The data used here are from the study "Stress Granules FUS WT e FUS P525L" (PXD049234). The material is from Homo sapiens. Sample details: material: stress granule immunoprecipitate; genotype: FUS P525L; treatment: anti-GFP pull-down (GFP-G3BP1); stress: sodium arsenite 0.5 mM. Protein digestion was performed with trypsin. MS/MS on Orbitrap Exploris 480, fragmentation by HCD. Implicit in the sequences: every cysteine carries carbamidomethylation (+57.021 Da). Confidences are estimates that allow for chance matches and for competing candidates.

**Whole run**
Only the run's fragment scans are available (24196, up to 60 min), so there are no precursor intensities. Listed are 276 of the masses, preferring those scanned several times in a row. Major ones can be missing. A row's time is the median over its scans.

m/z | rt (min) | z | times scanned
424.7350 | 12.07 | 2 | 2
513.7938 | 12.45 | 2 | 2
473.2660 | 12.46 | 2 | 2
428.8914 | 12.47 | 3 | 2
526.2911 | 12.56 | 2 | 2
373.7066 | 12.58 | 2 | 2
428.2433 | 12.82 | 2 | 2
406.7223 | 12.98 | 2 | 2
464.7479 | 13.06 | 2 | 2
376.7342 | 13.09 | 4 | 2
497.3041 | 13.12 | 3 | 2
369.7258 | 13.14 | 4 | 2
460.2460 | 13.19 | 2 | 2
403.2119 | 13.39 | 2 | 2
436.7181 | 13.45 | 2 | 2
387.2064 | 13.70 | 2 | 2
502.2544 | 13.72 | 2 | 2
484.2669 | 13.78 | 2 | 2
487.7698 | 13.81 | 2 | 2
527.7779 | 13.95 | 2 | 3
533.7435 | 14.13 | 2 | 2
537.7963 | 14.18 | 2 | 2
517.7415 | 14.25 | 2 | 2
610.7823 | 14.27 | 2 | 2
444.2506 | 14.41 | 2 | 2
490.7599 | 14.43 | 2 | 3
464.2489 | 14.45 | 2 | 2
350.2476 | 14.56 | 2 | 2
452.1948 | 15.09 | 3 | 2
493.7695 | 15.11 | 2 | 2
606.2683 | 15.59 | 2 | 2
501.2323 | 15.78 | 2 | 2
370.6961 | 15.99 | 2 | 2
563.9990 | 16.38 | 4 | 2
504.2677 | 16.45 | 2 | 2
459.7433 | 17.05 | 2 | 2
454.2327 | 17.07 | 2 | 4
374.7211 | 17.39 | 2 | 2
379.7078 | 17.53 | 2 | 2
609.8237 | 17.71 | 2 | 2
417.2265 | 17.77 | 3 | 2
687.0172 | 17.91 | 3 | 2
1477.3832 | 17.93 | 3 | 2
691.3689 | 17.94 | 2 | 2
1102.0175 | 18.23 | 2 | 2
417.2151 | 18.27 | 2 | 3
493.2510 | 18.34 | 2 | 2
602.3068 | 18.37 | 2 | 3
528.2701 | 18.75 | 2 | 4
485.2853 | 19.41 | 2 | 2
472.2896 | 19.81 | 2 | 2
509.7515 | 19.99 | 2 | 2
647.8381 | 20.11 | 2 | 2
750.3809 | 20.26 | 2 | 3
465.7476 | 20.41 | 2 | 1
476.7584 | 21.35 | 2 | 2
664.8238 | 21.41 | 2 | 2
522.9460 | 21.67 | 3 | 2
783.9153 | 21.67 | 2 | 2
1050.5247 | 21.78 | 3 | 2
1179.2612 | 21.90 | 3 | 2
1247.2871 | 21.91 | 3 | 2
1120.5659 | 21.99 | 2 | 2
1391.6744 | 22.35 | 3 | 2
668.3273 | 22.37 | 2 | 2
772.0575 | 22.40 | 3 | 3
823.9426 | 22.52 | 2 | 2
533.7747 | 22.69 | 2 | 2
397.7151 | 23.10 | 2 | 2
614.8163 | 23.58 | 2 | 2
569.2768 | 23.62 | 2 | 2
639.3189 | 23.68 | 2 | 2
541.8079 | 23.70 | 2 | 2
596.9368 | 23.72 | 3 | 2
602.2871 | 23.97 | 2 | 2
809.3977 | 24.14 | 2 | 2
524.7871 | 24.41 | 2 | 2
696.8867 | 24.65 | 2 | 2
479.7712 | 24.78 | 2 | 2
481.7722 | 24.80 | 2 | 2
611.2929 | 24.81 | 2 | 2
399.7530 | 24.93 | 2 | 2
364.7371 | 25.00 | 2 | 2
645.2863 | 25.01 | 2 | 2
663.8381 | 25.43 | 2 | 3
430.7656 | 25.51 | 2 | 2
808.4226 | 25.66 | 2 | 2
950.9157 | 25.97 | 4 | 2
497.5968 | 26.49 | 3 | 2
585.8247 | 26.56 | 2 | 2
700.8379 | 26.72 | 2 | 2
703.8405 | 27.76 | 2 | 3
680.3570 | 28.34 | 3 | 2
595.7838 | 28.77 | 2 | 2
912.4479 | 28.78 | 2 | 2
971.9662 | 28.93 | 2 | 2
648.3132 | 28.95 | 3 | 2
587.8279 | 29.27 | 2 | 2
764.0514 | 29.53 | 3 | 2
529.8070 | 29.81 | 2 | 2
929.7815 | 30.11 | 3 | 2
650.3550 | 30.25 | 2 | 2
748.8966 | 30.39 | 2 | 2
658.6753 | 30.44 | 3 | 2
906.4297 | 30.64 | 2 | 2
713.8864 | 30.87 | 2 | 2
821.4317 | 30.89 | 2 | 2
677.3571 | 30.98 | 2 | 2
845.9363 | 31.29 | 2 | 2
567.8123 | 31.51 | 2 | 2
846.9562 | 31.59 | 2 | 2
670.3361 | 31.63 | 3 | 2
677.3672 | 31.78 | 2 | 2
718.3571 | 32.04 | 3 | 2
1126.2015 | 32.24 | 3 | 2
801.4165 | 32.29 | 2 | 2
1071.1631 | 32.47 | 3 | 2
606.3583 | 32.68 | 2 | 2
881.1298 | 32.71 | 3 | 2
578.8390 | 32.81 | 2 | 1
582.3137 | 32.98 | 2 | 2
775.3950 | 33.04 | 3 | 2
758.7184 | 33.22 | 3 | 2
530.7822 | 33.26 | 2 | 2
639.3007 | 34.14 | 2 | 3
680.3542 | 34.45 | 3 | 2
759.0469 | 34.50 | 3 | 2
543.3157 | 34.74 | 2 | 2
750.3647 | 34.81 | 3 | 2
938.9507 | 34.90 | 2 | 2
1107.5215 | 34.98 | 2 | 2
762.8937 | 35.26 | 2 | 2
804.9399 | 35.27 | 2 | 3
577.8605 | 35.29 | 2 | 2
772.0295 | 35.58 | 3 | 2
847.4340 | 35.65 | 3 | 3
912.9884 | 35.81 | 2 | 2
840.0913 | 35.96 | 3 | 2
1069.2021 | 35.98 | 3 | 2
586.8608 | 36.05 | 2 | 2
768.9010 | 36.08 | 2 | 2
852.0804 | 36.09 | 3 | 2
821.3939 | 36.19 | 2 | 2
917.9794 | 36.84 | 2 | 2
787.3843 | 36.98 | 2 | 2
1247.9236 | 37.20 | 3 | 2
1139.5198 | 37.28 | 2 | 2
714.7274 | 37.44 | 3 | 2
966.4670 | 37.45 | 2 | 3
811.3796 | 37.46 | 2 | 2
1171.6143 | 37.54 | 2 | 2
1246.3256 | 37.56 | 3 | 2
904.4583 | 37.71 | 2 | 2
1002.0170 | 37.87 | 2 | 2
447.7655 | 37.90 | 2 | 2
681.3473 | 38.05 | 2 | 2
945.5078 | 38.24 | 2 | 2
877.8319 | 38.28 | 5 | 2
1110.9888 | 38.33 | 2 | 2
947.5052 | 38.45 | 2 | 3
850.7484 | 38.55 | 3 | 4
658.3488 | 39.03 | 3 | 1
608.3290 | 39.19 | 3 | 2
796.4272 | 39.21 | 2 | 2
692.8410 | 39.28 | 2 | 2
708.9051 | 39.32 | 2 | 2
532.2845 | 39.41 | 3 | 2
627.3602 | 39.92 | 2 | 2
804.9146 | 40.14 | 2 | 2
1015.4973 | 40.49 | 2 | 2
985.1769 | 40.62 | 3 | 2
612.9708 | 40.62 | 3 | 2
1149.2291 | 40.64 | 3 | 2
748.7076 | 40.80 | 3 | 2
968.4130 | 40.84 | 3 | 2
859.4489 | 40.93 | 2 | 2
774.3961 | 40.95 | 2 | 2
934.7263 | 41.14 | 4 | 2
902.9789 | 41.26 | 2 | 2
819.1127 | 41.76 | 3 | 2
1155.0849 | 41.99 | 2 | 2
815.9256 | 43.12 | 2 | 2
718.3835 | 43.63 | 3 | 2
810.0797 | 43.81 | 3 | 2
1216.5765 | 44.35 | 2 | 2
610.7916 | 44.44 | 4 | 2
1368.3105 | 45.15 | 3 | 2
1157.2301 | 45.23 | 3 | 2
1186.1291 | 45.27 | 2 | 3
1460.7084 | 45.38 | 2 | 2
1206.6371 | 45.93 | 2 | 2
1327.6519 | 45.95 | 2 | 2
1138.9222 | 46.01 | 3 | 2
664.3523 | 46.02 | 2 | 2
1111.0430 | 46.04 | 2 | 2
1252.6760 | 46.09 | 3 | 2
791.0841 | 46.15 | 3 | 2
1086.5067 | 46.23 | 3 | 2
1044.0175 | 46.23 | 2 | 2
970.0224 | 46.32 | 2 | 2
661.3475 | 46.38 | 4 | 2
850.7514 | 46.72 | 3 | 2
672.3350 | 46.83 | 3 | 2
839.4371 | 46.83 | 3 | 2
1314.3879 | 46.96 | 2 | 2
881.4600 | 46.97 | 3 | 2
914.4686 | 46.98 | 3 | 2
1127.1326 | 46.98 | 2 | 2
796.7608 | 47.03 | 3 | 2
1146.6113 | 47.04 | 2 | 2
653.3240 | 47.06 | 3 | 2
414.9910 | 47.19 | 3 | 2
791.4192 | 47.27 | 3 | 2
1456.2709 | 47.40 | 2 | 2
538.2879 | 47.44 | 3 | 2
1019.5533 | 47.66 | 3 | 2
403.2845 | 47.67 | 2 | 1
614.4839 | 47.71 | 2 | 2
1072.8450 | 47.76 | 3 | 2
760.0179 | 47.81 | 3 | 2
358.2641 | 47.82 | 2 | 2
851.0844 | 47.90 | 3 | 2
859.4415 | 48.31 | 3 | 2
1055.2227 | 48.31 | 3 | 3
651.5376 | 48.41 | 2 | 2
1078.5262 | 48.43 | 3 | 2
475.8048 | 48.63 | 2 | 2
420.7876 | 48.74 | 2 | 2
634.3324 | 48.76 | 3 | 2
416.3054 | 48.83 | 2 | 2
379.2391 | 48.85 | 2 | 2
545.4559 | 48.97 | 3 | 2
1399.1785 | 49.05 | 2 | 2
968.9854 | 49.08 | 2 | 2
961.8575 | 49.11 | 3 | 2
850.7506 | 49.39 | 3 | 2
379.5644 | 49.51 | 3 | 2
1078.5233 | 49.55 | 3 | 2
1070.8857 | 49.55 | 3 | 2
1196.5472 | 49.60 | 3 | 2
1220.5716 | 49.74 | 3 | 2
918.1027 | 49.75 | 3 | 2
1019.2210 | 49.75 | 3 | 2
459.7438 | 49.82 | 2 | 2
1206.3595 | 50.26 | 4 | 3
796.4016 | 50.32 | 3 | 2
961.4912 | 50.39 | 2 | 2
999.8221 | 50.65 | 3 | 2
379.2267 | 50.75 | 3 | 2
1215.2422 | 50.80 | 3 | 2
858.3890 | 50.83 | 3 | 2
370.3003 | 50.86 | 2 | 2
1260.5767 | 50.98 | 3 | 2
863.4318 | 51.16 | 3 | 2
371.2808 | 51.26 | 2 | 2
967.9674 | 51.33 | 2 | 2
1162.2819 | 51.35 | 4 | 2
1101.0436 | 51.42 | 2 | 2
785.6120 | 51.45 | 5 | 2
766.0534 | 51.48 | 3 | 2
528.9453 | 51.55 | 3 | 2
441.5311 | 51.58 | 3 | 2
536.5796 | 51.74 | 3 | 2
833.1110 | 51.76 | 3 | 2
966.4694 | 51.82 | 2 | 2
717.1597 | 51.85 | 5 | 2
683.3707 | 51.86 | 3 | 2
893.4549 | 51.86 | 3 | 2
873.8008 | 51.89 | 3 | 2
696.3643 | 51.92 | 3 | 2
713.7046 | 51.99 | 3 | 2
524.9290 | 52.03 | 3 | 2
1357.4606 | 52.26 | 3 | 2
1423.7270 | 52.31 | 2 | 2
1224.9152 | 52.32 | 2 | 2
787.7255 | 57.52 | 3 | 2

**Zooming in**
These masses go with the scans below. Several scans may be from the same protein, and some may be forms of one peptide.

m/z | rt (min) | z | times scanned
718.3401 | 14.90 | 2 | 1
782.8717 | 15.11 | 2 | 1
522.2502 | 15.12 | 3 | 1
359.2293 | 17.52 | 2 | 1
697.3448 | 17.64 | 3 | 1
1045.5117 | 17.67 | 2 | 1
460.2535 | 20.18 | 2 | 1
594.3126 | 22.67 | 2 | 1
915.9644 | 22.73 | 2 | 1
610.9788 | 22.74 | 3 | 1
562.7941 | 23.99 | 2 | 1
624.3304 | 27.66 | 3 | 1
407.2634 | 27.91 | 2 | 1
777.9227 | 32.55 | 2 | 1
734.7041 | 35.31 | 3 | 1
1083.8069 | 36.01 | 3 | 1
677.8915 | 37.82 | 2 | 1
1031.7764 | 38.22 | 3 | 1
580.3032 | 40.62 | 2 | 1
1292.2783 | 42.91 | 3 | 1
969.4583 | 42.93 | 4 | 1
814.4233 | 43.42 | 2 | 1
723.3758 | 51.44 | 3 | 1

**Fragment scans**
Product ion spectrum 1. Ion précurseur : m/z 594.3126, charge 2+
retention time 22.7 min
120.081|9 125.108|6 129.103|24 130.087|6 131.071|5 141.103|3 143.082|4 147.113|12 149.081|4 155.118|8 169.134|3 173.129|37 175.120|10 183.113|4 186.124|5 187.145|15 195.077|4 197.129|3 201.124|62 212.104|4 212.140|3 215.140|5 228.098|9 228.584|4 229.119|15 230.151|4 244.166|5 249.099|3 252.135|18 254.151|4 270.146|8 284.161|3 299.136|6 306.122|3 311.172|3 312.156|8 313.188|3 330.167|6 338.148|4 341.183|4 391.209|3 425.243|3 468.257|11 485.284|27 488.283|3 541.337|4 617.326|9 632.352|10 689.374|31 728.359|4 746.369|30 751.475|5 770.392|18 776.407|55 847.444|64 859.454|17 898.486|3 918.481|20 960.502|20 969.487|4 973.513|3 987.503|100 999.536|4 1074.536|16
Shortlist:
1. STTKPMFTFK (70%)
Source protein: Synaptopodin-2 (SYNPO2, Q9UMS6), if the peptide is right
What each peak is: 129.103 = y1-H2O; 770.392 = y6; 147.113 = y1; 120.081 = imm(F); 130.087 = y1-NH3; 999.536 = y8; 898.486 = y7

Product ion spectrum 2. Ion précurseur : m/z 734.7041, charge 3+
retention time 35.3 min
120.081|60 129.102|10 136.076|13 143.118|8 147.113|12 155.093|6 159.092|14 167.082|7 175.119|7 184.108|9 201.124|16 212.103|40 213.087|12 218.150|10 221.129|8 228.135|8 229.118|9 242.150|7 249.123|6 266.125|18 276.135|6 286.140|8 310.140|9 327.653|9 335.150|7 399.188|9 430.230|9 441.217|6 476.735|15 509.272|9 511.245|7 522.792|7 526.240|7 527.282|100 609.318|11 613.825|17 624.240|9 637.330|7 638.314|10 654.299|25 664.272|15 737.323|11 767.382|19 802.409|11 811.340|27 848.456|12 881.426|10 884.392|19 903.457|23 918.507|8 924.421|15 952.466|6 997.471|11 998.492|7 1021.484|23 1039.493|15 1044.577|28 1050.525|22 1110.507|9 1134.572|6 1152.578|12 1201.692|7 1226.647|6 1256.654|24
Shortlist:
1. HQPYQLNASLFTFQPPDAK (99%)
Source protein: Synaptopodin-2 (SYNPO2, Q9UMS6)
What each peak is: 527.282 = y5; 120.081 = imm(F); 654.299 = b5; 903.457 = y8; 1021.484 = b9-H2O; 1050.525 = y9; 767.382 = b6; 266.125 = b2; 201.124 = y2-NH3; 476.735 = b8++; 1039.493 = b9; 136.076 = imm(Y); 147.113 = y1; 213.087 = int(PD); 1152.578 = b10; 802.409 = y7; 638.314 = y6-NH3; 129.102 = y1-H2O; 218.150 = y2; 881.426 = b7; 430.230 = y4; 310.140 = int(PPD); 509.272 = y5-H2O; 327.653 = b5++; 221.129 = int(FT-CO); 228.135 = int(LN); 637.330 = y6-H2O; 242.150 = int(QL); 511.245 = b9-H2O++; 526.240 = b4; 249.123 = int(FT); 952.466 = b8; 1134.572 = b10-H2O; 441.217 = b7++; 276.135 = int(FQ)

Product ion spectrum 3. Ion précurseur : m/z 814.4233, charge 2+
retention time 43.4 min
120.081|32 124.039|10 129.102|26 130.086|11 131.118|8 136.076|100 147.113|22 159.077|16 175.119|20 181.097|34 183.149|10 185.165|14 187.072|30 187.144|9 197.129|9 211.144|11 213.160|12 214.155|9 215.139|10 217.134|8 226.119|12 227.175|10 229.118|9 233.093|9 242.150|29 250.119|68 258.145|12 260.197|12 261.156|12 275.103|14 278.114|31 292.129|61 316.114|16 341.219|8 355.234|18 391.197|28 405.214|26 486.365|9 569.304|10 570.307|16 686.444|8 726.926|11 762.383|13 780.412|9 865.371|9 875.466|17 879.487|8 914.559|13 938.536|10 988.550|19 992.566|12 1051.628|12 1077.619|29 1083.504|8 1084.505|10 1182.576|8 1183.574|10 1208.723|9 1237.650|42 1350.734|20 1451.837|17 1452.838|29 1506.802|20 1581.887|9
Shortlist:
1. NYLCYDLAELLLK (99%)
Source protein: Tetratricopeptide repeat protein 21B (TTC21B, Q7Z4L5)
What each peak is: 136.076 = imm(Y); 250.119 = a2; 1237.650 = y10; 278.114 = b2; 1077.619 = y9; 391.197 = b3; 129.102 = y1-H2O; 147.113 = y1; 1350.734 = y11; 914.559 = y8; 260.197 = y2; 130.086 = y1-NH3; 486.365 = y4; 686.444 = y6
Apparently also in the isolation window: YQLLQLVEPFGVISNHLILNK (3+), giving 261.156 = y2; 292.129 = b2; 405.214 = b3; 938.536 = y8; 1051.628 = y9; 1451.837 = y13

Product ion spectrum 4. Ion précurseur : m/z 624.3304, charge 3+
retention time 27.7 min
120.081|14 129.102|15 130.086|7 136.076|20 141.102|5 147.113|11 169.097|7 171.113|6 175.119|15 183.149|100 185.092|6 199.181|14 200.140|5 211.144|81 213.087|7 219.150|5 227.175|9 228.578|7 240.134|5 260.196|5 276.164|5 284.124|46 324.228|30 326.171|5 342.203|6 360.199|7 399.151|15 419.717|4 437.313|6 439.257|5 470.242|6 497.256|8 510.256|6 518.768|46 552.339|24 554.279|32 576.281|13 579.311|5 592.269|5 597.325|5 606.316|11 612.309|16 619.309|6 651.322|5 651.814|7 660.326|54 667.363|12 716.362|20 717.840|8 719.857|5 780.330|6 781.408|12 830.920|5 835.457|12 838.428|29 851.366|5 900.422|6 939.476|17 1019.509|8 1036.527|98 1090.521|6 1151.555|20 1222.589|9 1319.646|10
Shortlist:
1. PIILDPADPTGNLGHNAR (99%)
Source protein: 2'-5'-oligoadenylate synthase 3 (OAS3, Q9Y6K5)
What each peak is: 183.149 = a2; 1036.527 = y10; 211.144 = b2; 660.326 = y13++; 518.768 = y10++; 284.124 = int(DPA); 554.279 = y5; 324.228 = b3; 838.428 = y8; 552.339 = b5; 1151.555 = y11; 939.476 = y9; 175.119 = y1; 399.151 = int(DPAD); 199.181 = int(II-CO); 576.281 = y11++; 781.408 = y7; 835.457 = b8; 667.363 = y6; 1319.646 = y13; 1222.589 = y12; 227.175 = int(II); 1019.509 = y10-NH3; 497.256 = y4; 717.840 = y14++; 360.199 = y3; 169.097 = int(PA); 651.814 = y13-NH3++; 213.087 = int(DP); 342.203 = int(ILD); 185.092 = int(DP-CO); 470.242 = y9++; 171.113 = int(LG); 437.313 = b4; 510.256 = y10-NH3++; 141.102 = int(PA-CO); 651.322 = y13-H2O++; 326.171 = int(LDP); 439.257 = int(ILDP); 830.920 = y16++; 419.717 = y8++

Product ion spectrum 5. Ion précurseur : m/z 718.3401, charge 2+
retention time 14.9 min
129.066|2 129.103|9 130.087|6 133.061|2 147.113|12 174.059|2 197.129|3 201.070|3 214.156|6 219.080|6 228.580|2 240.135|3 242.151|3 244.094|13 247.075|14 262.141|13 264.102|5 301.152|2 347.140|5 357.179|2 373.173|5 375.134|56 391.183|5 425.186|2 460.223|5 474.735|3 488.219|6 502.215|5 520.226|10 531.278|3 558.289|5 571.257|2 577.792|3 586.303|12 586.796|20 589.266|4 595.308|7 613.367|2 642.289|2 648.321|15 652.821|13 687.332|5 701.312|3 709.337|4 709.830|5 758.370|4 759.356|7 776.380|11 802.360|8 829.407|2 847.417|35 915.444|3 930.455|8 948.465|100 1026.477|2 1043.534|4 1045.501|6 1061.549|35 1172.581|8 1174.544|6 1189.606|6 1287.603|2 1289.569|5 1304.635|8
Shortlist:
1. MDQITAQKEEDK (99%)
Source protein: Synaptopodin-2 (SYNPO2, Q9UMS6)
What each peak is: 948.465 = y8; 375.134 = b3; 847.417 = y7; 1061.549 = y9; 586.796 = y10-NH3++; 648.321 = y5; 247.075 = b2; 262.141 = y2; 652.821 = y11++; 244.094 = int(DQ); 147.113 = y1; 586.303 = y10-H2O++; 776.380 = y6; 520.226 = y4; 129.103 = y1-H2O; 930.455 = y8-H2O; 1172.581 = y10-NH3; 1304.635 = y11; 595.308 = y10++; 759.356 = y6-NH3; 214.156 = int(QI-CO); 1189.606 = y10; 130.087 = y1-NH3; 488.219 = b4; 219.080 = a2; 1045.501 = b9; 1174.544 = b10; 1289.569 = b11; 460.223 = a4; 373.173 = y3-H2O; 502.215 = y4-H2O; 391.183 = y3; 709.830 = precursor-NH3++; 347.140 = a3; 758.370 = y6-H2O; 709.337 = precursor-H2O++; 1043.534 = y9-H2O; 589.266 = b5; 531.278 = y9++; 474.735 = y8++; 242.151 = int(QI); 357.179 = int(DQI); 829.407 = y7-H2O; 571.257 = b5-H2O; 301.152 = int(TAQ); 1287.603 = y11-NH3; 642.289 = b6-H2O

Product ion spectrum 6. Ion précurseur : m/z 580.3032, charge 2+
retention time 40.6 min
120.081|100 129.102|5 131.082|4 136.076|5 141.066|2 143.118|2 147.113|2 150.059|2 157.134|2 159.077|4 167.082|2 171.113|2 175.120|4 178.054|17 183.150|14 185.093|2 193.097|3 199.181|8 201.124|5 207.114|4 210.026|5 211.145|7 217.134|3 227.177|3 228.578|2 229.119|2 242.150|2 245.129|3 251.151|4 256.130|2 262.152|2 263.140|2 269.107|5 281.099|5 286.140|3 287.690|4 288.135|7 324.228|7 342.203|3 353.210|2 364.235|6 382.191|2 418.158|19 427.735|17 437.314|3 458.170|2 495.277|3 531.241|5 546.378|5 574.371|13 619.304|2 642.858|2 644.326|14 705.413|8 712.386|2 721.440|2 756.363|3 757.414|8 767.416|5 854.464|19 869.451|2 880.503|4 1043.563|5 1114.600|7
Shortlist:
1. ASFPILLHMM (99%)
Source protein: Inositol 1,4,5-trisphosphate-gated calcium channel ITPR2 (ITPR2, Q14571)
What each peak is: 120.081 = imm(F); 854.464 = y7; 418.158 = y3; 427.735 = y7++; 644.326 = y5; 183.150 = int(PI-CO); 574.371 = int(PILLH); 757.414 = y6; 199.181 = int(IL-CO); 705.413 = int(PILLHM); 211.145 = int(PI); 324.228 = int(PIL); 288.135 = b3-H2O; 364.235 = int(LLH); 269.107 = int(HM); 531.241 = y4; 281.099 = y2; 251.151 = int(LH); 159.077 = b2; 131.082 = a2; 437.314 = int(PILL); 217.134 = int(FP-CO); 245.129 = int(FP); 495.277 = int(LLHM); 227.177 = int(IL); 150.059 = y1; 141.066 = b2-H2O; 382.191 = int(LHM)

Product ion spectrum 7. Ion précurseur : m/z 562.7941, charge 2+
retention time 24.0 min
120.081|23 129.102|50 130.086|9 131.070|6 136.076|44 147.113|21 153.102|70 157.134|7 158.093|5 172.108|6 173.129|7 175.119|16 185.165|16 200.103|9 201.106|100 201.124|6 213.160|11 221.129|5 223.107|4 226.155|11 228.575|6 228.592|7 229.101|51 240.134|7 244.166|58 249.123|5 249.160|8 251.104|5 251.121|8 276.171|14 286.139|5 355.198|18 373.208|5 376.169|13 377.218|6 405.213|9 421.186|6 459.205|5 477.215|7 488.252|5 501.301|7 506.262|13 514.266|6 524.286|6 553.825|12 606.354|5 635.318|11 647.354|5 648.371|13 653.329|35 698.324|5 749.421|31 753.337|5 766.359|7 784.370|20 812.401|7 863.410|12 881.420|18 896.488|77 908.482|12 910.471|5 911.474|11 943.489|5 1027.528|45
Shortlist:
1. PMFTFKEPK (99%)
Source protein: Synaptopodin-2 (SYNPO2, Q9UMS6)
What each peak is: 201.106 = a2; 896.488 = y7; 244.166 = y2; 229.101 = b2; 129.102 = y1-H2O; 1027.528 = y8; 749.421 = y6; 120.081 = imm(F); 147.113 = y1; 355.198 = y3-H2O; 881.420 = b7; 276.171 = int(FK); 506.262 = int(TFKE); 376.169 = b3; 648.371 = y5; 863.410 = b7-H2O; 226.155 = y2-H2O; 130.086 = y1-NH3; 405.213 = int(FKE); 477.215 = b4; 501.301 = y4; 524.286 = int(FTFK); 377.218 = int(TFK); 514.266 = y8++; 459.205 = b4-H2O; 249.123 = int(FT); 373.208 = y3; 221.129 = int(FT-CO)

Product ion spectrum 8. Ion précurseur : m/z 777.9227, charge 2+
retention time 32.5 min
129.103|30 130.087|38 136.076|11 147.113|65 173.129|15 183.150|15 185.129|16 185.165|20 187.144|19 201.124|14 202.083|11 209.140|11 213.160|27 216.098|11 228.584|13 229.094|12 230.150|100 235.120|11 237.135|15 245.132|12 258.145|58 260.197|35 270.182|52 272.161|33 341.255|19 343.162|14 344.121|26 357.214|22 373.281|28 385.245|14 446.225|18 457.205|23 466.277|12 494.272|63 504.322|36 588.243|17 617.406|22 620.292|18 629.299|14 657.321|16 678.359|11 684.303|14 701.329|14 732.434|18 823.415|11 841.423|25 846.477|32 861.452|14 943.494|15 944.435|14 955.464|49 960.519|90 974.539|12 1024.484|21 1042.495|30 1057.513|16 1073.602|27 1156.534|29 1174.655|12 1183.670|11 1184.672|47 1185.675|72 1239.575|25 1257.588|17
Shortlist:
1. SIALLLTDAPNPN[+0.9840]SK (70%)
Source protein: Synaptopodin-2 (SYNPO2, Q9UMS6), if the peptide is right
What each peak is: 147.113 = y1; 130.087 = y1-NH3; 272.161 = b3; 129.103 = y1-H2O; 446.225 = y4; 657.321 = y6; 1057.513 = y10; 173.129 = a2; 201.124 = b2; 385.245 = b4; 944.435 = y9

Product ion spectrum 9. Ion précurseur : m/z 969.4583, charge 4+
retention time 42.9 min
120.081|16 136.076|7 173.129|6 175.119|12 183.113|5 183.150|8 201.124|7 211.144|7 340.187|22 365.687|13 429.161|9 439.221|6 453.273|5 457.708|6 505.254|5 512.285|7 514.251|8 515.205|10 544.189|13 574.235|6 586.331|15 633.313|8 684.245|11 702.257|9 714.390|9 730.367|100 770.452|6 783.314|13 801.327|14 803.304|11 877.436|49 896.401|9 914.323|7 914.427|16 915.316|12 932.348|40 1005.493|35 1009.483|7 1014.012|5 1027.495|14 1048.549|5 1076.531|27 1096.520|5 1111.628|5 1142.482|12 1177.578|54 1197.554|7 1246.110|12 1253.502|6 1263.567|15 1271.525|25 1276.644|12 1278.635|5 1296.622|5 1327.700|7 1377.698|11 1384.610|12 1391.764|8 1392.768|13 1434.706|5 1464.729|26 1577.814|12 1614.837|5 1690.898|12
Shortlist:
1. VTEDENDEPIEIPSEDDGTVLLSTVTAQFPGACGLR (99%)
Source protein: TAR DNA-binding protein 43 (TARDBP, Q13148)
What each peak is: 730.367 = y7; 1177.578 = y11; 877.436 = y8; 932.348 = b8; 1005.493 = y9; 1076.531 = y10; 1464.729 = y14; 1271.525 = b11; 340.187 = int(EPI); 120.081 = imm(F); 365.687 = y7++; 544.189 = int(PSEDD); 1246.110 = y24++; 1577.814 = y15; 1690.898 = y16; 1276.644 = y12; 175.119 = y1; 1142.482 = b10; 1384.610 = b12; 915.316 = b8-NH3; 803.304 = b7; 1377.698 = y13; 429.161 = int(PSED); 183.150 = int(PI-CO); 633.313 = y6; 211.144 = int(PI); 201.124 = b2; 173.129 = a2; 439.221 = y8++; 574.235 = b5; 505.254 = y4; 183.113 = b2-H2O; 453.273 = int(PIEI)

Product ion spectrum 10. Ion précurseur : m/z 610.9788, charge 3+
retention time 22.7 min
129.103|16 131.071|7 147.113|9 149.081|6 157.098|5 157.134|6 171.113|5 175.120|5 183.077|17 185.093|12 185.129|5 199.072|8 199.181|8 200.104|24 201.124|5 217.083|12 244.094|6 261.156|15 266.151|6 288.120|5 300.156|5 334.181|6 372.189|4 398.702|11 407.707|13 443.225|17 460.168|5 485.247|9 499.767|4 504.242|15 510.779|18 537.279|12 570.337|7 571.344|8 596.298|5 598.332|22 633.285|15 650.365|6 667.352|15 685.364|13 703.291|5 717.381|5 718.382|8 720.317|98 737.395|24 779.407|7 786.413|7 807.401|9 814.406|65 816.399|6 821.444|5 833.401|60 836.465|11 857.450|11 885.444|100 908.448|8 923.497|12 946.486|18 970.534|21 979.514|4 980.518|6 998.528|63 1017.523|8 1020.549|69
Shortlist:
1. RPSSGISEALISENENK (99%)
Source protein: Synaptopodin-2 (SYNPO2, Q9UMS6)
What each peak is: 885.444 = b9; 720.317 = y6; 814.406 = b8; 998.528 = b10; 833.401 = y7; 598.332 = b6; 970.534 = a10; 946.486 = y8; 443.225 = b9++; 129.103 = y1-H2O; 633.285 = y5; 504.242 = y4; 261.156 = y2; 667.352 = b7-H2O; 407.707 = b8++; 685.364 = b7; 217.083 = int(SE); 185.093 = int(PS); 398.702 = b8-H2O++; 857.450 = a9; 485.247 = b5; 147.113 = y1; 199.072 = int(SE-H2O); 1017.523 = y9; 570.337 = a6; 786.413 = a8; 244.094 = int(EN); 157.134 = int(AL-CO); 980.518 = b10-H2O; 334.181 = b7-H2O++; 703.291 = y6-NH3; 288.120 = int(SEA); 185.129 = int(AL); 460.168 = int(SENE); 171.113 = int(GI); 201.124 = int(IS); 157.098 = int(PS-CO); 372.189 = y3-H2O; 499.767 = b10++

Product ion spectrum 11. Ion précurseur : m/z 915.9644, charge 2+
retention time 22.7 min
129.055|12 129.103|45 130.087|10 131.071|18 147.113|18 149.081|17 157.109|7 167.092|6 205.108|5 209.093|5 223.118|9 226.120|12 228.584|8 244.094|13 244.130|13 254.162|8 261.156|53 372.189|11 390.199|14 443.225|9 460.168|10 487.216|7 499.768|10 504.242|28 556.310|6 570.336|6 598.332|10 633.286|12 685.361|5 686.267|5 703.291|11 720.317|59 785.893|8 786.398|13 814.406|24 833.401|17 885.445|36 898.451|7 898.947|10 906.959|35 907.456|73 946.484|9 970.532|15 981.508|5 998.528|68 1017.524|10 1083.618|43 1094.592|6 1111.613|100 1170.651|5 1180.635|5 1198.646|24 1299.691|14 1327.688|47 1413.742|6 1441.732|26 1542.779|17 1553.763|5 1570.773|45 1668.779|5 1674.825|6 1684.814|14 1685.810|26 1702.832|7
The same neutral mass as scan 10, at another charge and at about the same time. Shared peaks include scan 10's y1, y2, y4, y5, y6, y7, y8 and y9.
Shortlist:
1. RPSSGISEALISENENK (99%)
Source protein: Synaptopodin-2 (SYNPO2, Q9UMS6)
What each peak is: 1111.613 = b11; 907.456 = precursor-NH3++; 998.528 = b10; 720.317 = y6; 261.156 = y2; 1327.688 = b13; 129.103 = y1-H2O; 1570.773 = b15; 1083.618 = a11; 885.445 = b9; 906.959 = precursor-H2O++; 504.242 = y4; 1441.732 = b14; 1685.810 = b16 iso1; 814.406 = b8; 1198.646 = b12; 147.113 = y1; 833.401 = y7; 1542.779 = a15; 970.532 = a10; 1684.814 = b16; 1299.691 = a13; 390.199 = y3; 244.130 = y2-NH3; 244.094 = int(EN); 786.398 = b15++ iso1; 633.286 = y5; 372.189 = y3-H2O; 703.291 = y6-NH3; 598.332 = b6; 130.087 = y1-NH3; 1017.524 = y9; 499.768 = b10++; 460.168 = int(SENE); 946.484 = y8; 443.225 = b9++; 254.162 = b2; 785.893 = b15++; 487.216 = y4-NH3; 570.336 = a6; 556.310 = b11++; 1094.592 = b11-NH3; 1413.742 = a14; 1674.825 = y16; 1180.635 = b12-H2O; 981.508 = b10-NH3; 685.361 = b7; 1170.651 = a12

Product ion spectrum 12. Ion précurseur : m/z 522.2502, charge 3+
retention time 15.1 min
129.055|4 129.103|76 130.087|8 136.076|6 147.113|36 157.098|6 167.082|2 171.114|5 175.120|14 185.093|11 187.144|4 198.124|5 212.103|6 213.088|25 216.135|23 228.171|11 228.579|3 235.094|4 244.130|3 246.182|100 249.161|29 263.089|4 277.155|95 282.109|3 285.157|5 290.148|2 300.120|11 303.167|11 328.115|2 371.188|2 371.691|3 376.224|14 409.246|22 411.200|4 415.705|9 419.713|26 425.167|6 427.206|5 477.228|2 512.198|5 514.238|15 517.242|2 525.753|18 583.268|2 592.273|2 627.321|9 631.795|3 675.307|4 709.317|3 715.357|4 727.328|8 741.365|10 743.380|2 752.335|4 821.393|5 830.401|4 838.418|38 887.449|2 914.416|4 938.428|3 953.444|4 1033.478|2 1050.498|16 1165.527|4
Shortlist:
1. SKSPDPDPNLSHDR (99%)
Source protein: Synaptopodin-2 (SYNPO2, Q9UMS6)
What each peak is: 838.418 = y7; 419.713 = y7++; 216.135 = b2; 525.753 = y9++; 1050.498 = y9; 514.238 = y4; 175.120 = y1; 303.167 = b3; 300.120 = int(SPD); 741.365 = y6; 627.321 = y5; 727.328 = b7; 425.167 = int(PDPD); 198.124 = b2-H2O; 427.206 = y3; 285.157 = b3-H2O; 821.393 = y7-NH3; 675.307 = y12++; 1165.527 = y10; 411.200 = y7-NH3++; 953.444 = y8; 282.109 = int(SPD-H2O); 631.795 = y11++; 709.317 = b7-H2O; 938.428 = b9; 328.115 = int(DPD); 477.228 = y8++; 583.268 = y10++; 290.148 = y2; 371.188 = y6++

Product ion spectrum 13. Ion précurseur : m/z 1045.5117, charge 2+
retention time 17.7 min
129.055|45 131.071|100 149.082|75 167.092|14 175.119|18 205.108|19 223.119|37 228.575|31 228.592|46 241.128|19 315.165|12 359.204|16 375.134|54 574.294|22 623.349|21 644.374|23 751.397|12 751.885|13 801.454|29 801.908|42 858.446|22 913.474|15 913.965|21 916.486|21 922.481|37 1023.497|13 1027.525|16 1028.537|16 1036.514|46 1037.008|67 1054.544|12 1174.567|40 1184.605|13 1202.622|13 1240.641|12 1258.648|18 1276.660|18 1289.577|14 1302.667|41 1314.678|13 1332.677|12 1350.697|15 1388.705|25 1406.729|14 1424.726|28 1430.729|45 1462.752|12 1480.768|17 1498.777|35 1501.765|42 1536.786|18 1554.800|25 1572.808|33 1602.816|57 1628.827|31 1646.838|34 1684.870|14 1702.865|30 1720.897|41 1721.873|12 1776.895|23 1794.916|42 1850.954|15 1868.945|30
Relative to scan 5, this peptide measures about 654.34 Da heavier. Shared peaks include that scan's b3 and b11. Shifted by that mass: scan 5's y1 to 801.454 (y8 here), y2 to 916.486 (y9 here), y4 to 1174.567 (y11 here), y5 to 1302.667 (y12 here), y6 to 1430.729 (y13 here).
Shortlist:
1. MDQITAQKEEDKVGGTPSR (99%)
Source protein: Synaptopodin-2 (SYNPO2, Q9UMS6)
What each peak is: 1037.008 = precursor-NH3++; 1602.816 = y15; 375.134 = b3; 1036.514 = precursor-H2O++; 1430.729 = y13; 801.908 = y15++; 1501.765 = y14; 1302.667 = y12; 1174.567 = y11; 922.481 = y17++; 801.454 = y8; 858.446 = y16++; 574.294 = y6; 913.965 = y17-NH3++; 916.486 = y9; 175.119 = y1; 359.204 = y3; 1028.537 = y10-H2O iso1; 1027.525 = y10-H2O; 913.474 = y17-H2O++; 1289.577 = b11; 315.165 = int(VGGT)

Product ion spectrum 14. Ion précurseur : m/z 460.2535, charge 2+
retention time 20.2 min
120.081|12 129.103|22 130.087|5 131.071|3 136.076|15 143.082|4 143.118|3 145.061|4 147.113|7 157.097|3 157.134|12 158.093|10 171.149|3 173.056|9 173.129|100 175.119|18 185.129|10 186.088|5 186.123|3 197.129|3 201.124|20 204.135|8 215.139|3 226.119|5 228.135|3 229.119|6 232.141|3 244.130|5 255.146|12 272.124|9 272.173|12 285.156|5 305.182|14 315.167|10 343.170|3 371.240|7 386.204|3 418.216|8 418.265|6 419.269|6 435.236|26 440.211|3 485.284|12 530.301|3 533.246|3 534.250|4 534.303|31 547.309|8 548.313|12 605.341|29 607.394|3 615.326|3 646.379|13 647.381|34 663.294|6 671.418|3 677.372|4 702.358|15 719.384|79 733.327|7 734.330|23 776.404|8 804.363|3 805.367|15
Shortlist:
1. SLNAVYPR (99%)
Source protein: 2'-5'-oligoadenylate synthase 3 (OAS3, Q9Y6K5)
What each peak is: 173.129 = a2; 719.384 = y6; 534.303 = y4; 605.341 = y5; 435.236 = y3; 201.124 = b2; 175.119 = y1; 136.076 = imm(Y); 702.358 = y6-NH3; 255.146 = y2-NH3; 272.173 = y2; 158.093 = y1-NH3; 315.167 = b3; 285.156 = int(NAV); 186.088 = int(NA); 386.204 = b4; 228.135 = int(LN)
Apparently also in the isolation window: DGVVEITGK (2+), giving 147.113 = y1; 173.056 = b2; 204.135 = y2; 272.124 = b3; 305.182 = y3; 418.265 = y4; 547.309 = y5; 646.379 = y6

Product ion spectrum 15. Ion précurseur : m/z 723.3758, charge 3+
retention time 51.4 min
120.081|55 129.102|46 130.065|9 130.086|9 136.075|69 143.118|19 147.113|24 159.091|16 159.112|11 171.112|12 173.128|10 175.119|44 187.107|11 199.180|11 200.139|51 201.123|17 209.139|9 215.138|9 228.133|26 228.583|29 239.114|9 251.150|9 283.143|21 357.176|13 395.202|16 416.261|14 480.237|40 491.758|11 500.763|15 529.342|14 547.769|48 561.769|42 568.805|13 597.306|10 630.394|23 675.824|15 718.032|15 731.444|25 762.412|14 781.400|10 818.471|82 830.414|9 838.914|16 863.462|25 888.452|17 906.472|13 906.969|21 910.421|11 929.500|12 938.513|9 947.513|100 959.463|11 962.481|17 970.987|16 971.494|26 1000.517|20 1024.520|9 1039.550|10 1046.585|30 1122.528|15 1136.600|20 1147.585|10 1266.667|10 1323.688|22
Shortlist:
1. NLEHLTHGGYVESTTLQIR (99%)
Source protein: Synaptopodin-2 (SYNPO2, Q9UMS6)
What each peak is: 947.513 = y8; 818.471 = y7; 136.075 = imm(Y); 200.139 = a2; 175.119 = y1; 561.769 = b10++; 480.237 = b9++; 1046.585 = y9; 228.133 = b2; 971.494 = y17++ iso1; 731.444 = y6; 630.394 = y5; 1323.688 = y12; 906.969 = y16++ iso1; 962.481 = y17-NH3++; 970.987 = y17++; 675.824 = b12++; 1122.528 = b10; 529.342 = y4; 416.261 = y3; 906.472 = y16++; 357.176 = b3; 929.500 = y8-H2O; 959.463 = b9; 1266.667 = y11; 781.400 = y14++; 251.150 = int(HL); 215.138 = int(LT); 239.114 = int(TH)

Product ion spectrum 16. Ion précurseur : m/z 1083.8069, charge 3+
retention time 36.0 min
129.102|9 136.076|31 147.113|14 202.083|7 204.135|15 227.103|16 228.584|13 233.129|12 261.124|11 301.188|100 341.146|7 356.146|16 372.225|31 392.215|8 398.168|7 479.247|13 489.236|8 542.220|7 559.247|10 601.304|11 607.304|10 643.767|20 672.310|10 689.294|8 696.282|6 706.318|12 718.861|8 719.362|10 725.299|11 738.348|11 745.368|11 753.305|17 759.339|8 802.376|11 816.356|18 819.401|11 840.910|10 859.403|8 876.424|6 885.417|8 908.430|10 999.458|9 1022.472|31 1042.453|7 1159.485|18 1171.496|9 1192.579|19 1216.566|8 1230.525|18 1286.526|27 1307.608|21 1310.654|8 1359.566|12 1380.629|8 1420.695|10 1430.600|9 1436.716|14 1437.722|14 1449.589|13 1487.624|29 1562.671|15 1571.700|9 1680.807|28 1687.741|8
Shortlist:
1. RGTGAGGDSGPEEDYLSLGAEACNFMQSSSAK (99%)
Source protein: Synaptopodin-2 (SYNPO2, Q9UMS6)
What each peak is: 136.076 = imm(Y); 1487.624 = y14; 1286.526 = b14; 643.767 = b14++; 816.356 = b10; 1230.525 = y11; 1159.485 = y10; 356.146 = int(PEE); 1562.671 = b16; 147.113 = y1; 1449.589 = b15; 479.247 = y5; 1359.566 = y12; 738.348 = y7; 725.299 = b15++; 607.304 = y6; 672.310 = b8; 999.458 = y9; 1171.496 = b13; 1430.600 = y13; 129.102 = y1-H2O; 885.417 = y8; 1687.741 = y16; 759.339 = b9; 392.215 = y4; 1042.453 = b12
Apparently also in the isolation window: NSSAQAFLGPENPEEPYLDGINYNCVAPGK (3+), giving 202.083 = b2; 204.135 = y2; 301.188 = y3; 372.225 = y4; 559.247 = b6; 706.318 = b7; 745.368 = y7; 819.401 = b8; 876.424 = b9; 908.430 = y8; 1022.472 = y9; 1192.579 = y11; 1216.566 = b12; 1307.608 = y12; 1420.695 = y13; 1571.700 = b15; 1680.807 = y15

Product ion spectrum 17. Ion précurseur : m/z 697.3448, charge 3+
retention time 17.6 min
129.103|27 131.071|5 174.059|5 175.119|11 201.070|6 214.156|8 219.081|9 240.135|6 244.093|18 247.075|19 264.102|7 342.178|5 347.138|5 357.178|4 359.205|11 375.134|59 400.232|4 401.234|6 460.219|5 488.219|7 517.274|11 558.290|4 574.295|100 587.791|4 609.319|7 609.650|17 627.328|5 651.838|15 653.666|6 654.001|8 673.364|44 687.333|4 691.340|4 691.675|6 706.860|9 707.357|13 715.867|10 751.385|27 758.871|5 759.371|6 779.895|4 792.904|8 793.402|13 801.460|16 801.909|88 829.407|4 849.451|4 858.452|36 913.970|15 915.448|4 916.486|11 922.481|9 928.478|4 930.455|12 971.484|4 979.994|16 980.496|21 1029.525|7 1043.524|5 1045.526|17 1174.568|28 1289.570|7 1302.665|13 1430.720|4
Same neutral mass as scan 13, at another charge and at about the same time. Recurring here: that scan's y8, y9, y11, y12, y13, y15++, y16++ and y17++.
Shortlist:
1. MDQITAQKEEDKVGGTPSR (99%)
Source protein: Synaptopodin-2 (SYNPO2, Q9UMS6)
What each peak is: 574.295 = y6; 801.909 = y15++; 375.134 = b3; 673.364 = y7; 858.452 = y16++; 1174.568 = y11; 751.385 = y14++; 980.496 = y18++ iso1; 247.075 = b2; 244.093 = int(DQ); 1045.526 = y10; 979.994 = y18++; 801.460 = y8; 651.838 = y12++; 913.970 = y17-NH3++; 1302.665 = y12; 707.357 = y13-NH3++; 793.402 = y15-NH3++; 175.119 = y1; 517.274 = y5; 916.486 = y9; 359.205 = y3; 715.867 = y13++; 706.860 = y13-H2O++; 219.081 = a2; 922.481 = y17++; 654.001 = y18+++ iso1; 792.904 = y15-H2O++; 488.219 = b4; 1289.570 = b11; 759.371 = b13++ iso1; 401.234 = y8++; 691.675 = precursor-NH3+++; 653.666 = y18+++; 342.178 = y3-NH3; 347.138 = a3; 758.871 = b13++; 357.178 = int(DQI); 1430.720 = y13; 971.484 = y18-NH3++; 587.791 = y11++; 849.451 = y16-H2O++; 691.340 = precursor-H2O+++

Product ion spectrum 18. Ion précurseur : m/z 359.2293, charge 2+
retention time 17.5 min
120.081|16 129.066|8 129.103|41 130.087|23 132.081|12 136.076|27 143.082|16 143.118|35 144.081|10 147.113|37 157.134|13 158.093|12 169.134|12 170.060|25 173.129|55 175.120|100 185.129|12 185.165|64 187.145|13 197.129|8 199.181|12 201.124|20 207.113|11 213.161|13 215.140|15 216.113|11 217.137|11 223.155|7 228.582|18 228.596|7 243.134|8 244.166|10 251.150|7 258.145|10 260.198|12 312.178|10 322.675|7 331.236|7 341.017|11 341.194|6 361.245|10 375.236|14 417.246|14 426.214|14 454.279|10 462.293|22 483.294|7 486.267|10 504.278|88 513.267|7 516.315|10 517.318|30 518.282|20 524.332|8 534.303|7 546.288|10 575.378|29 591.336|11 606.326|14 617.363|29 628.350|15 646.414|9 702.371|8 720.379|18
Shortlist:
1. AAITTLK (90%)
Source protein: WD repeat-containing protein 3 (WDR3, Q9UNX4)
What each peak is: 129.103 = y1-H2O; 147.113 = y1; 575.378 = y5; 130.087 = y1-NH3; 462.293 = y4; 143.082 = b2; 260.198 = y2; 361.245 = y3; 646.414 = y6

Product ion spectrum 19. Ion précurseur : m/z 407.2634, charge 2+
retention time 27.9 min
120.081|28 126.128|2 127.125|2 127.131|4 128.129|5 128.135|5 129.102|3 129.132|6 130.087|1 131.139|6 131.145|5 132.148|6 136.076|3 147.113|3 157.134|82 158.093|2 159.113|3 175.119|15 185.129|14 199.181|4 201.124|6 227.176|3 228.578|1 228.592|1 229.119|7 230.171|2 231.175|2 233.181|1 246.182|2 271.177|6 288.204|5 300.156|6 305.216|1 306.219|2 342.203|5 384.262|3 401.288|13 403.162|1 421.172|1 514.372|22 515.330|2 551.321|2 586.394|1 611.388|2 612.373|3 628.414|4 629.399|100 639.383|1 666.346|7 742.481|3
Shortlist:
1. AIDIILR (99%)
Source protein: 2'-5'-oligoadenylate synthase 3 (OAS3, Q9Y6K5) (or a close relative)
What each peak is: 629.399 = y5; 157.134 = a2; 514.372 = y4; 175.119 = y1; 185.129 = b2; 401.288 = y3; 229.119 = int(ID); 300.156 = b3; 271.177 = y2-NH3; 201.124 = int(ID-CO); 288.204 = y2; 342.203 = int(IDI); 199.181 = int(II-CO); 227.176 = int(II); 384.262 = y3-NH3; 742.481 = y6; 612.373 = y5-NH3; 158.093 = y1-NH3; 611.388 = y5-H2O

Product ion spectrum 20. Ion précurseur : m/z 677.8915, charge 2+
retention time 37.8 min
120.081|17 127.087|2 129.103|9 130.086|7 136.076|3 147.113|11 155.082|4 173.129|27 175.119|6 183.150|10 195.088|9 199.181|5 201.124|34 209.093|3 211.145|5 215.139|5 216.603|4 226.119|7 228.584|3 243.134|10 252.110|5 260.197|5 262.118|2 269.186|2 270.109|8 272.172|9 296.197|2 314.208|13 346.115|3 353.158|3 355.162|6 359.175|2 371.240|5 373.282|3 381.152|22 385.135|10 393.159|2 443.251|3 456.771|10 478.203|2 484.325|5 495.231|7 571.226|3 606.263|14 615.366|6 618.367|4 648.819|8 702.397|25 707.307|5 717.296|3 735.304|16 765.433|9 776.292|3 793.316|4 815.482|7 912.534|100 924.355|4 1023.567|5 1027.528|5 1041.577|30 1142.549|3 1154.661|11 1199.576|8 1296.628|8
Shortlist:
1. SLIEPISMIVPR (99%)
Source protein: Coronin-2A (CORO2A, Q92828)
What each peak is: 912.534 = y8; 201.124 = b2; 1041.577 = y9; 173.129 = a2; 702.397 = y6; 314.208 = b3; 1154.661 = y10; 183.150 = int(PI-CO); 243.134 = int(IE); 456.771 = y8++; 272.172 = y2; 815.482 = y7; 615.366 = y5; 175.119 = y1; 484.325 = y4; 215.139 = int(IE-CO); 211.145 = int(PI); 371.240 = y3; 1023.567 = y9-H2O; 443.251 = b4; 296.197 = b3-H2O
Apparently also in the isolation window: GHGEPQEPGDDFFNMLIK (3+), giving 147.113 = y1; 195.088 = b2; 252.110 = b3; 260.197 = y2; 373.282 = y3; 381.152 = b4; 478.203 = b5; 606.263 = b6; 618.367 = y5; 735.304 = b7; 765.433 = y6; 1027.528 = y8; 1142.549 = y9; 1199.576 = y10; 1296.628 = y11

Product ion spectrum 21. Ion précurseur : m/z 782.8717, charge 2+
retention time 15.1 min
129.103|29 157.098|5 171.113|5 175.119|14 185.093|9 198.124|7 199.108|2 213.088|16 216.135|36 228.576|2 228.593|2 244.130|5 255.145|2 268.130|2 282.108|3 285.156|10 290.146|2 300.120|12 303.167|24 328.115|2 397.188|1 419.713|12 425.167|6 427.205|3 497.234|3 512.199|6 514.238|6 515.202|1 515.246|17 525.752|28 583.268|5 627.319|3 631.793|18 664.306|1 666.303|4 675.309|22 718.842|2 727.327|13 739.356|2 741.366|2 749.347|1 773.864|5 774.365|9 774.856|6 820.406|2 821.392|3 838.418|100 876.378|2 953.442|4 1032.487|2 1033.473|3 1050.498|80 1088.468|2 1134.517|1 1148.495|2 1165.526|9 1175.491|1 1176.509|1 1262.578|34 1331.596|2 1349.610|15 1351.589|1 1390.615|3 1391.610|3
Same neutral mass as scan 12, at another charge and at about the same time. Shared peaks include that scan's y7++, y8, y9, y9++, y10, y10++, y11++ and y12++.
Shortlist:
1. SKSPDPDPNLSHDR (99%)
Source protein: Synaptopodin-2 (SYNPO2, Q9UMS6)
What each peak is: 838.418 = y7; 1050.498 = y9; 216.135 = b2; 1262.578 = y11; 525.752 = y9++; 303.167 = b3; 675.309 = y12++; 631.793 = y11++; 515.246 = b5; 213.088 = int(PD); 1349.610 = y12; 175.119 = y1; 727.327 = b7; 419.713 = y7++; 300.120 = int(SPD); 285.156 = b3-H2O; 1165.526 = y10; 774.365 = precursor-NH3++; 185.093 = int(SP); 198.124 = b2-H2O; 514.238 = y4; 425.167 = int(PDPD); 583.268 = y10++; 773.864 = precursor-H2O++; 157.098 = int(SP-CO); 953.442 = y8; 666.303 = y12-H2O++; 282.108 = int(SPD-H2O); 1391.610 = b13 iso1; 627.319 = y5; 821.392 = y7-NH3; 1390.615 = b13; 1033.473 = y9-NH3; 427.205 = y3; 497.234 = b5-H2O; 1331.596 = y12-H2O; 290.146 = y2; 739.356 = y13++; 199.108 = b2-NH3; 1032.487 = y9-H2O; 328.115 = int(DPD); 741.366 = y6; 1148.495 = y10-NH3; 820.406 = y7-H2O; 664.306 = int(PNLSHD)

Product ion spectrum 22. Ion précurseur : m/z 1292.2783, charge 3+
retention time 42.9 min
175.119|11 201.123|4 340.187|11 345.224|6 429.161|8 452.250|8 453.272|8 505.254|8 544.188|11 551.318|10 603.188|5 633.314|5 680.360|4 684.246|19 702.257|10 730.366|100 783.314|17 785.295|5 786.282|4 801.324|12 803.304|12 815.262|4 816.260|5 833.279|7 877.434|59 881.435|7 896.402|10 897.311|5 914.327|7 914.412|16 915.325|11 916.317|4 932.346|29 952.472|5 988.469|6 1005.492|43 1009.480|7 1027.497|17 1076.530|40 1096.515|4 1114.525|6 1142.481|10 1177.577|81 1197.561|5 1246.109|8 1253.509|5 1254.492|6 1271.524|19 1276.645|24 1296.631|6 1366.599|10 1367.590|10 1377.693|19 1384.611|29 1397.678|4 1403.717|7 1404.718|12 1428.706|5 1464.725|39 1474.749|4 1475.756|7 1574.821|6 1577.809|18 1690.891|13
The same neutral mass as scan 9, at another charge and at about the same time. Recurring here: scan 9's y10, y11, y12, y13, y14, y15, y16 and y24++.
Shortlist:
1. VTEDENDEPIEIPSEDDGTVLLSTVTAQFPGACGLR (99%)
Source protein: TAR DNA-binding protein 43 (TARDBP, Q13148)
What each peak is: 730.366 = y7; 1177.577 = y11; 877.434 = y8; 1005.492 = y9; 1076.530 = y10; 1464.725 = y14; 1384.611 = b12; 932.346 = b8; 1276.645 = y12; 1377.693 = y13; 1271.524 = b11; 1577.809 = y15; 1690.891 = y16; 803.304 = b7; 340.187 = int(EPI); 915.325 = b8-NH3; 544.188 = int(PSEDD); 175.119 = y1; 1367.590 = b12-NH3; 1142.481 = b10; 1366.599 = b12-H2O; 505.254 = y4; 429.161 = int(PSED); 453.272 = int(PIEI); 1246.109 = y24++; 988.469 = y9-NH3; 345.224 = y3; 1254.492 = b11-NH3; 633.314 = y6; 1253.509 = b11-H2O; 785.295 = b7-H2O; 786.282 = b7-NH3; 201.123 = b2

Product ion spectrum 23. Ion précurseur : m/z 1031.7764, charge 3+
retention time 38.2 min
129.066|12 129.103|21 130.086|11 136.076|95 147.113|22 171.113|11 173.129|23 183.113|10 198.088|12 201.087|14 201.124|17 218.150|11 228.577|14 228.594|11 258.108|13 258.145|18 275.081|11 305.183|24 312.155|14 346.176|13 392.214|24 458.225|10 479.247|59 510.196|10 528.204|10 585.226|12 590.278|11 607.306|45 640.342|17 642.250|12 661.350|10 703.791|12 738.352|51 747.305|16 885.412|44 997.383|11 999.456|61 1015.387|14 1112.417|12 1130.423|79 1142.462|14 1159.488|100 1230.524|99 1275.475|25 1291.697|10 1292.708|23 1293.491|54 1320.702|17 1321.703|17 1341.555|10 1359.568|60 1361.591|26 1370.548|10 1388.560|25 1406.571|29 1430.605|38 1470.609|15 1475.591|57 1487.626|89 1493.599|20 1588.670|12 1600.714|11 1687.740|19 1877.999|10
Compared with scan 16, the neutral mass is about 156.09 Da lighter. Shared peaks include scan 16's y8, y9, y10, y11, y12, y13, y14 and y16. Shifted by that mass: scan 16's b14 to 1130.423 (b13 here), b15 to 1293.491 (b14 here), b16 to 1406.571 (b15 here).
Shortlist:
1. GTGAGGDSGPEEDYLSLGAEACNFMQSSSAK (99%)
Source protein: Synaptopodin-2 (SYNPO2, Q9UMS6)
What each peak is: 1159.488 = y10; 1230.524 = y11; 136.076 = imm(Y); 1487.626 = y14; 1130.423 = b13; 999.456 = y9; 1359.568 = y12; 479.247 = y5; 1475.591 = b16-H2O; 1293.491 = b14; 738.352 = y7; 607.306 = y6; 885.412 = y8; 1430.605 = y13; 1406.571 = b15; 1275.475 = b14-H2O; 1388.560 = b15-H2O; 305.183 = y3; 392.214 = y4; 147.113 = y1; 129.103 = y1-H2O; 1493.599 = b16; 1687.740 = y16; 258.145 = int(SLG); 201.124 = y2-NH3; 1470.609 = y14-NH3; 201.087 = int(AE); 1142.462 = y10-NH3; 258.108 = int(GAE); 129.066 = int(GA); 198.088 = b3-H2O; 585.226 = b8-H2O; 642.250 = b9-H2O; 1588.670 = b17-H2O; 1112.417 = b13-H2O; 997.383 = b12-H2O; 218.150 = y2; 275.081 = int(CN); 1600.714 = y15; 590.278 = y6-NH3; 171.113 = int(LG); 130.086 = y1-NH3; 1341.555 = y12-H2O

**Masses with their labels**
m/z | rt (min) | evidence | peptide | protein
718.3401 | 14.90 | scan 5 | MDQITAQKEEDK | SYNPO2
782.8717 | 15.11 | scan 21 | SKSPDPDPNLSHDR | SYNPO2
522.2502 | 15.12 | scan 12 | SKSPDPDPNLSHDR | SYNPO2
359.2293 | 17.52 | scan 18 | AAITTLK | WDR3
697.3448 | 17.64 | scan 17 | MDQITAQKEEDKVGGTPSR | SYNPO2
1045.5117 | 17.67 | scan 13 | MDQITAQKEEDKVGGTPSR | SYNPO2
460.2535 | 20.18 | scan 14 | SLNAVYPR | OAS3
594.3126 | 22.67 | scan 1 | STTKPMFTFK (uncertain) | SYNPO2, if the peptide is right
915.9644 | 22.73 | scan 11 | RPSSGISEALISENENK | SYNPO2
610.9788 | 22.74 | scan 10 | RPSSGISEALISENENK | SYNPO2
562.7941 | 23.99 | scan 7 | PMFTFKEPK | SYNPO2
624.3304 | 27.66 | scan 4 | PIILDPADPTGNLGHNAR | OAS3
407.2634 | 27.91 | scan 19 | AIDIILR | OAS3 (or a close relative)
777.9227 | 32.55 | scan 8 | SIALLLTDAPNPN[+0.9840]SK (uncertain) | SYNPO2, if the peptide is right
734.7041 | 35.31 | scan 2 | HQPYQLNASLFTFQPPDAK | SYNPO2
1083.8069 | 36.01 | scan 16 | RGTGAGGDSGPEEDYLSLGAEACNFMQSSSAK | SYNPO2
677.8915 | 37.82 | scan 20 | SLIEPISMIVPR | CORO2A
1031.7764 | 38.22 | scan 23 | GTGAGGDSGPEEDYLSLGAEACNFMQSSSAK | SYNPO2
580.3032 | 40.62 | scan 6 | ASFPILLHMM | ITPR2
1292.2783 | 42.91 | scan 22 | VTEDENDEPIEIPSEDDGTVLLSTVTAQFPGACGLR | TARDBP
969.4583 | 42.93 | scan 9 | VTEDENDEPIEIPSEDDGTVLLSTVTAQFPGACGLR | TARDBP
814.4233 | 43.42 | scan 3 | NYLCYDLAELLLK | TTC21B
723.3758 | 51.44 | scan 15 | NLEHLTHGGYVESTTLQIR | SYNPO2

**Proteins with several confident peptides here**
- Scans 2, 5, 7, 10, 11, 12, 13, 15, 16, 17, 21 and 23: 9 peptides of Synaptopodin-2 (SYNPO2, Q9UMS6). These scans cover residues 86-121, 224-237, 502-520, 695-703, 721-752 and 967-985 of its 1093 residues. Scans 1 and 8 may belong here too.
- Scans 4, 14 and 19: 3 peptides of 2'-5'-oligoadenylate synthase 3 (OAS3, Q9Y6K5). These scans cover residues 371-378, 437-443 and 1036-1053 of its 1087 residues. 1 of the peptides could also come from a close relative.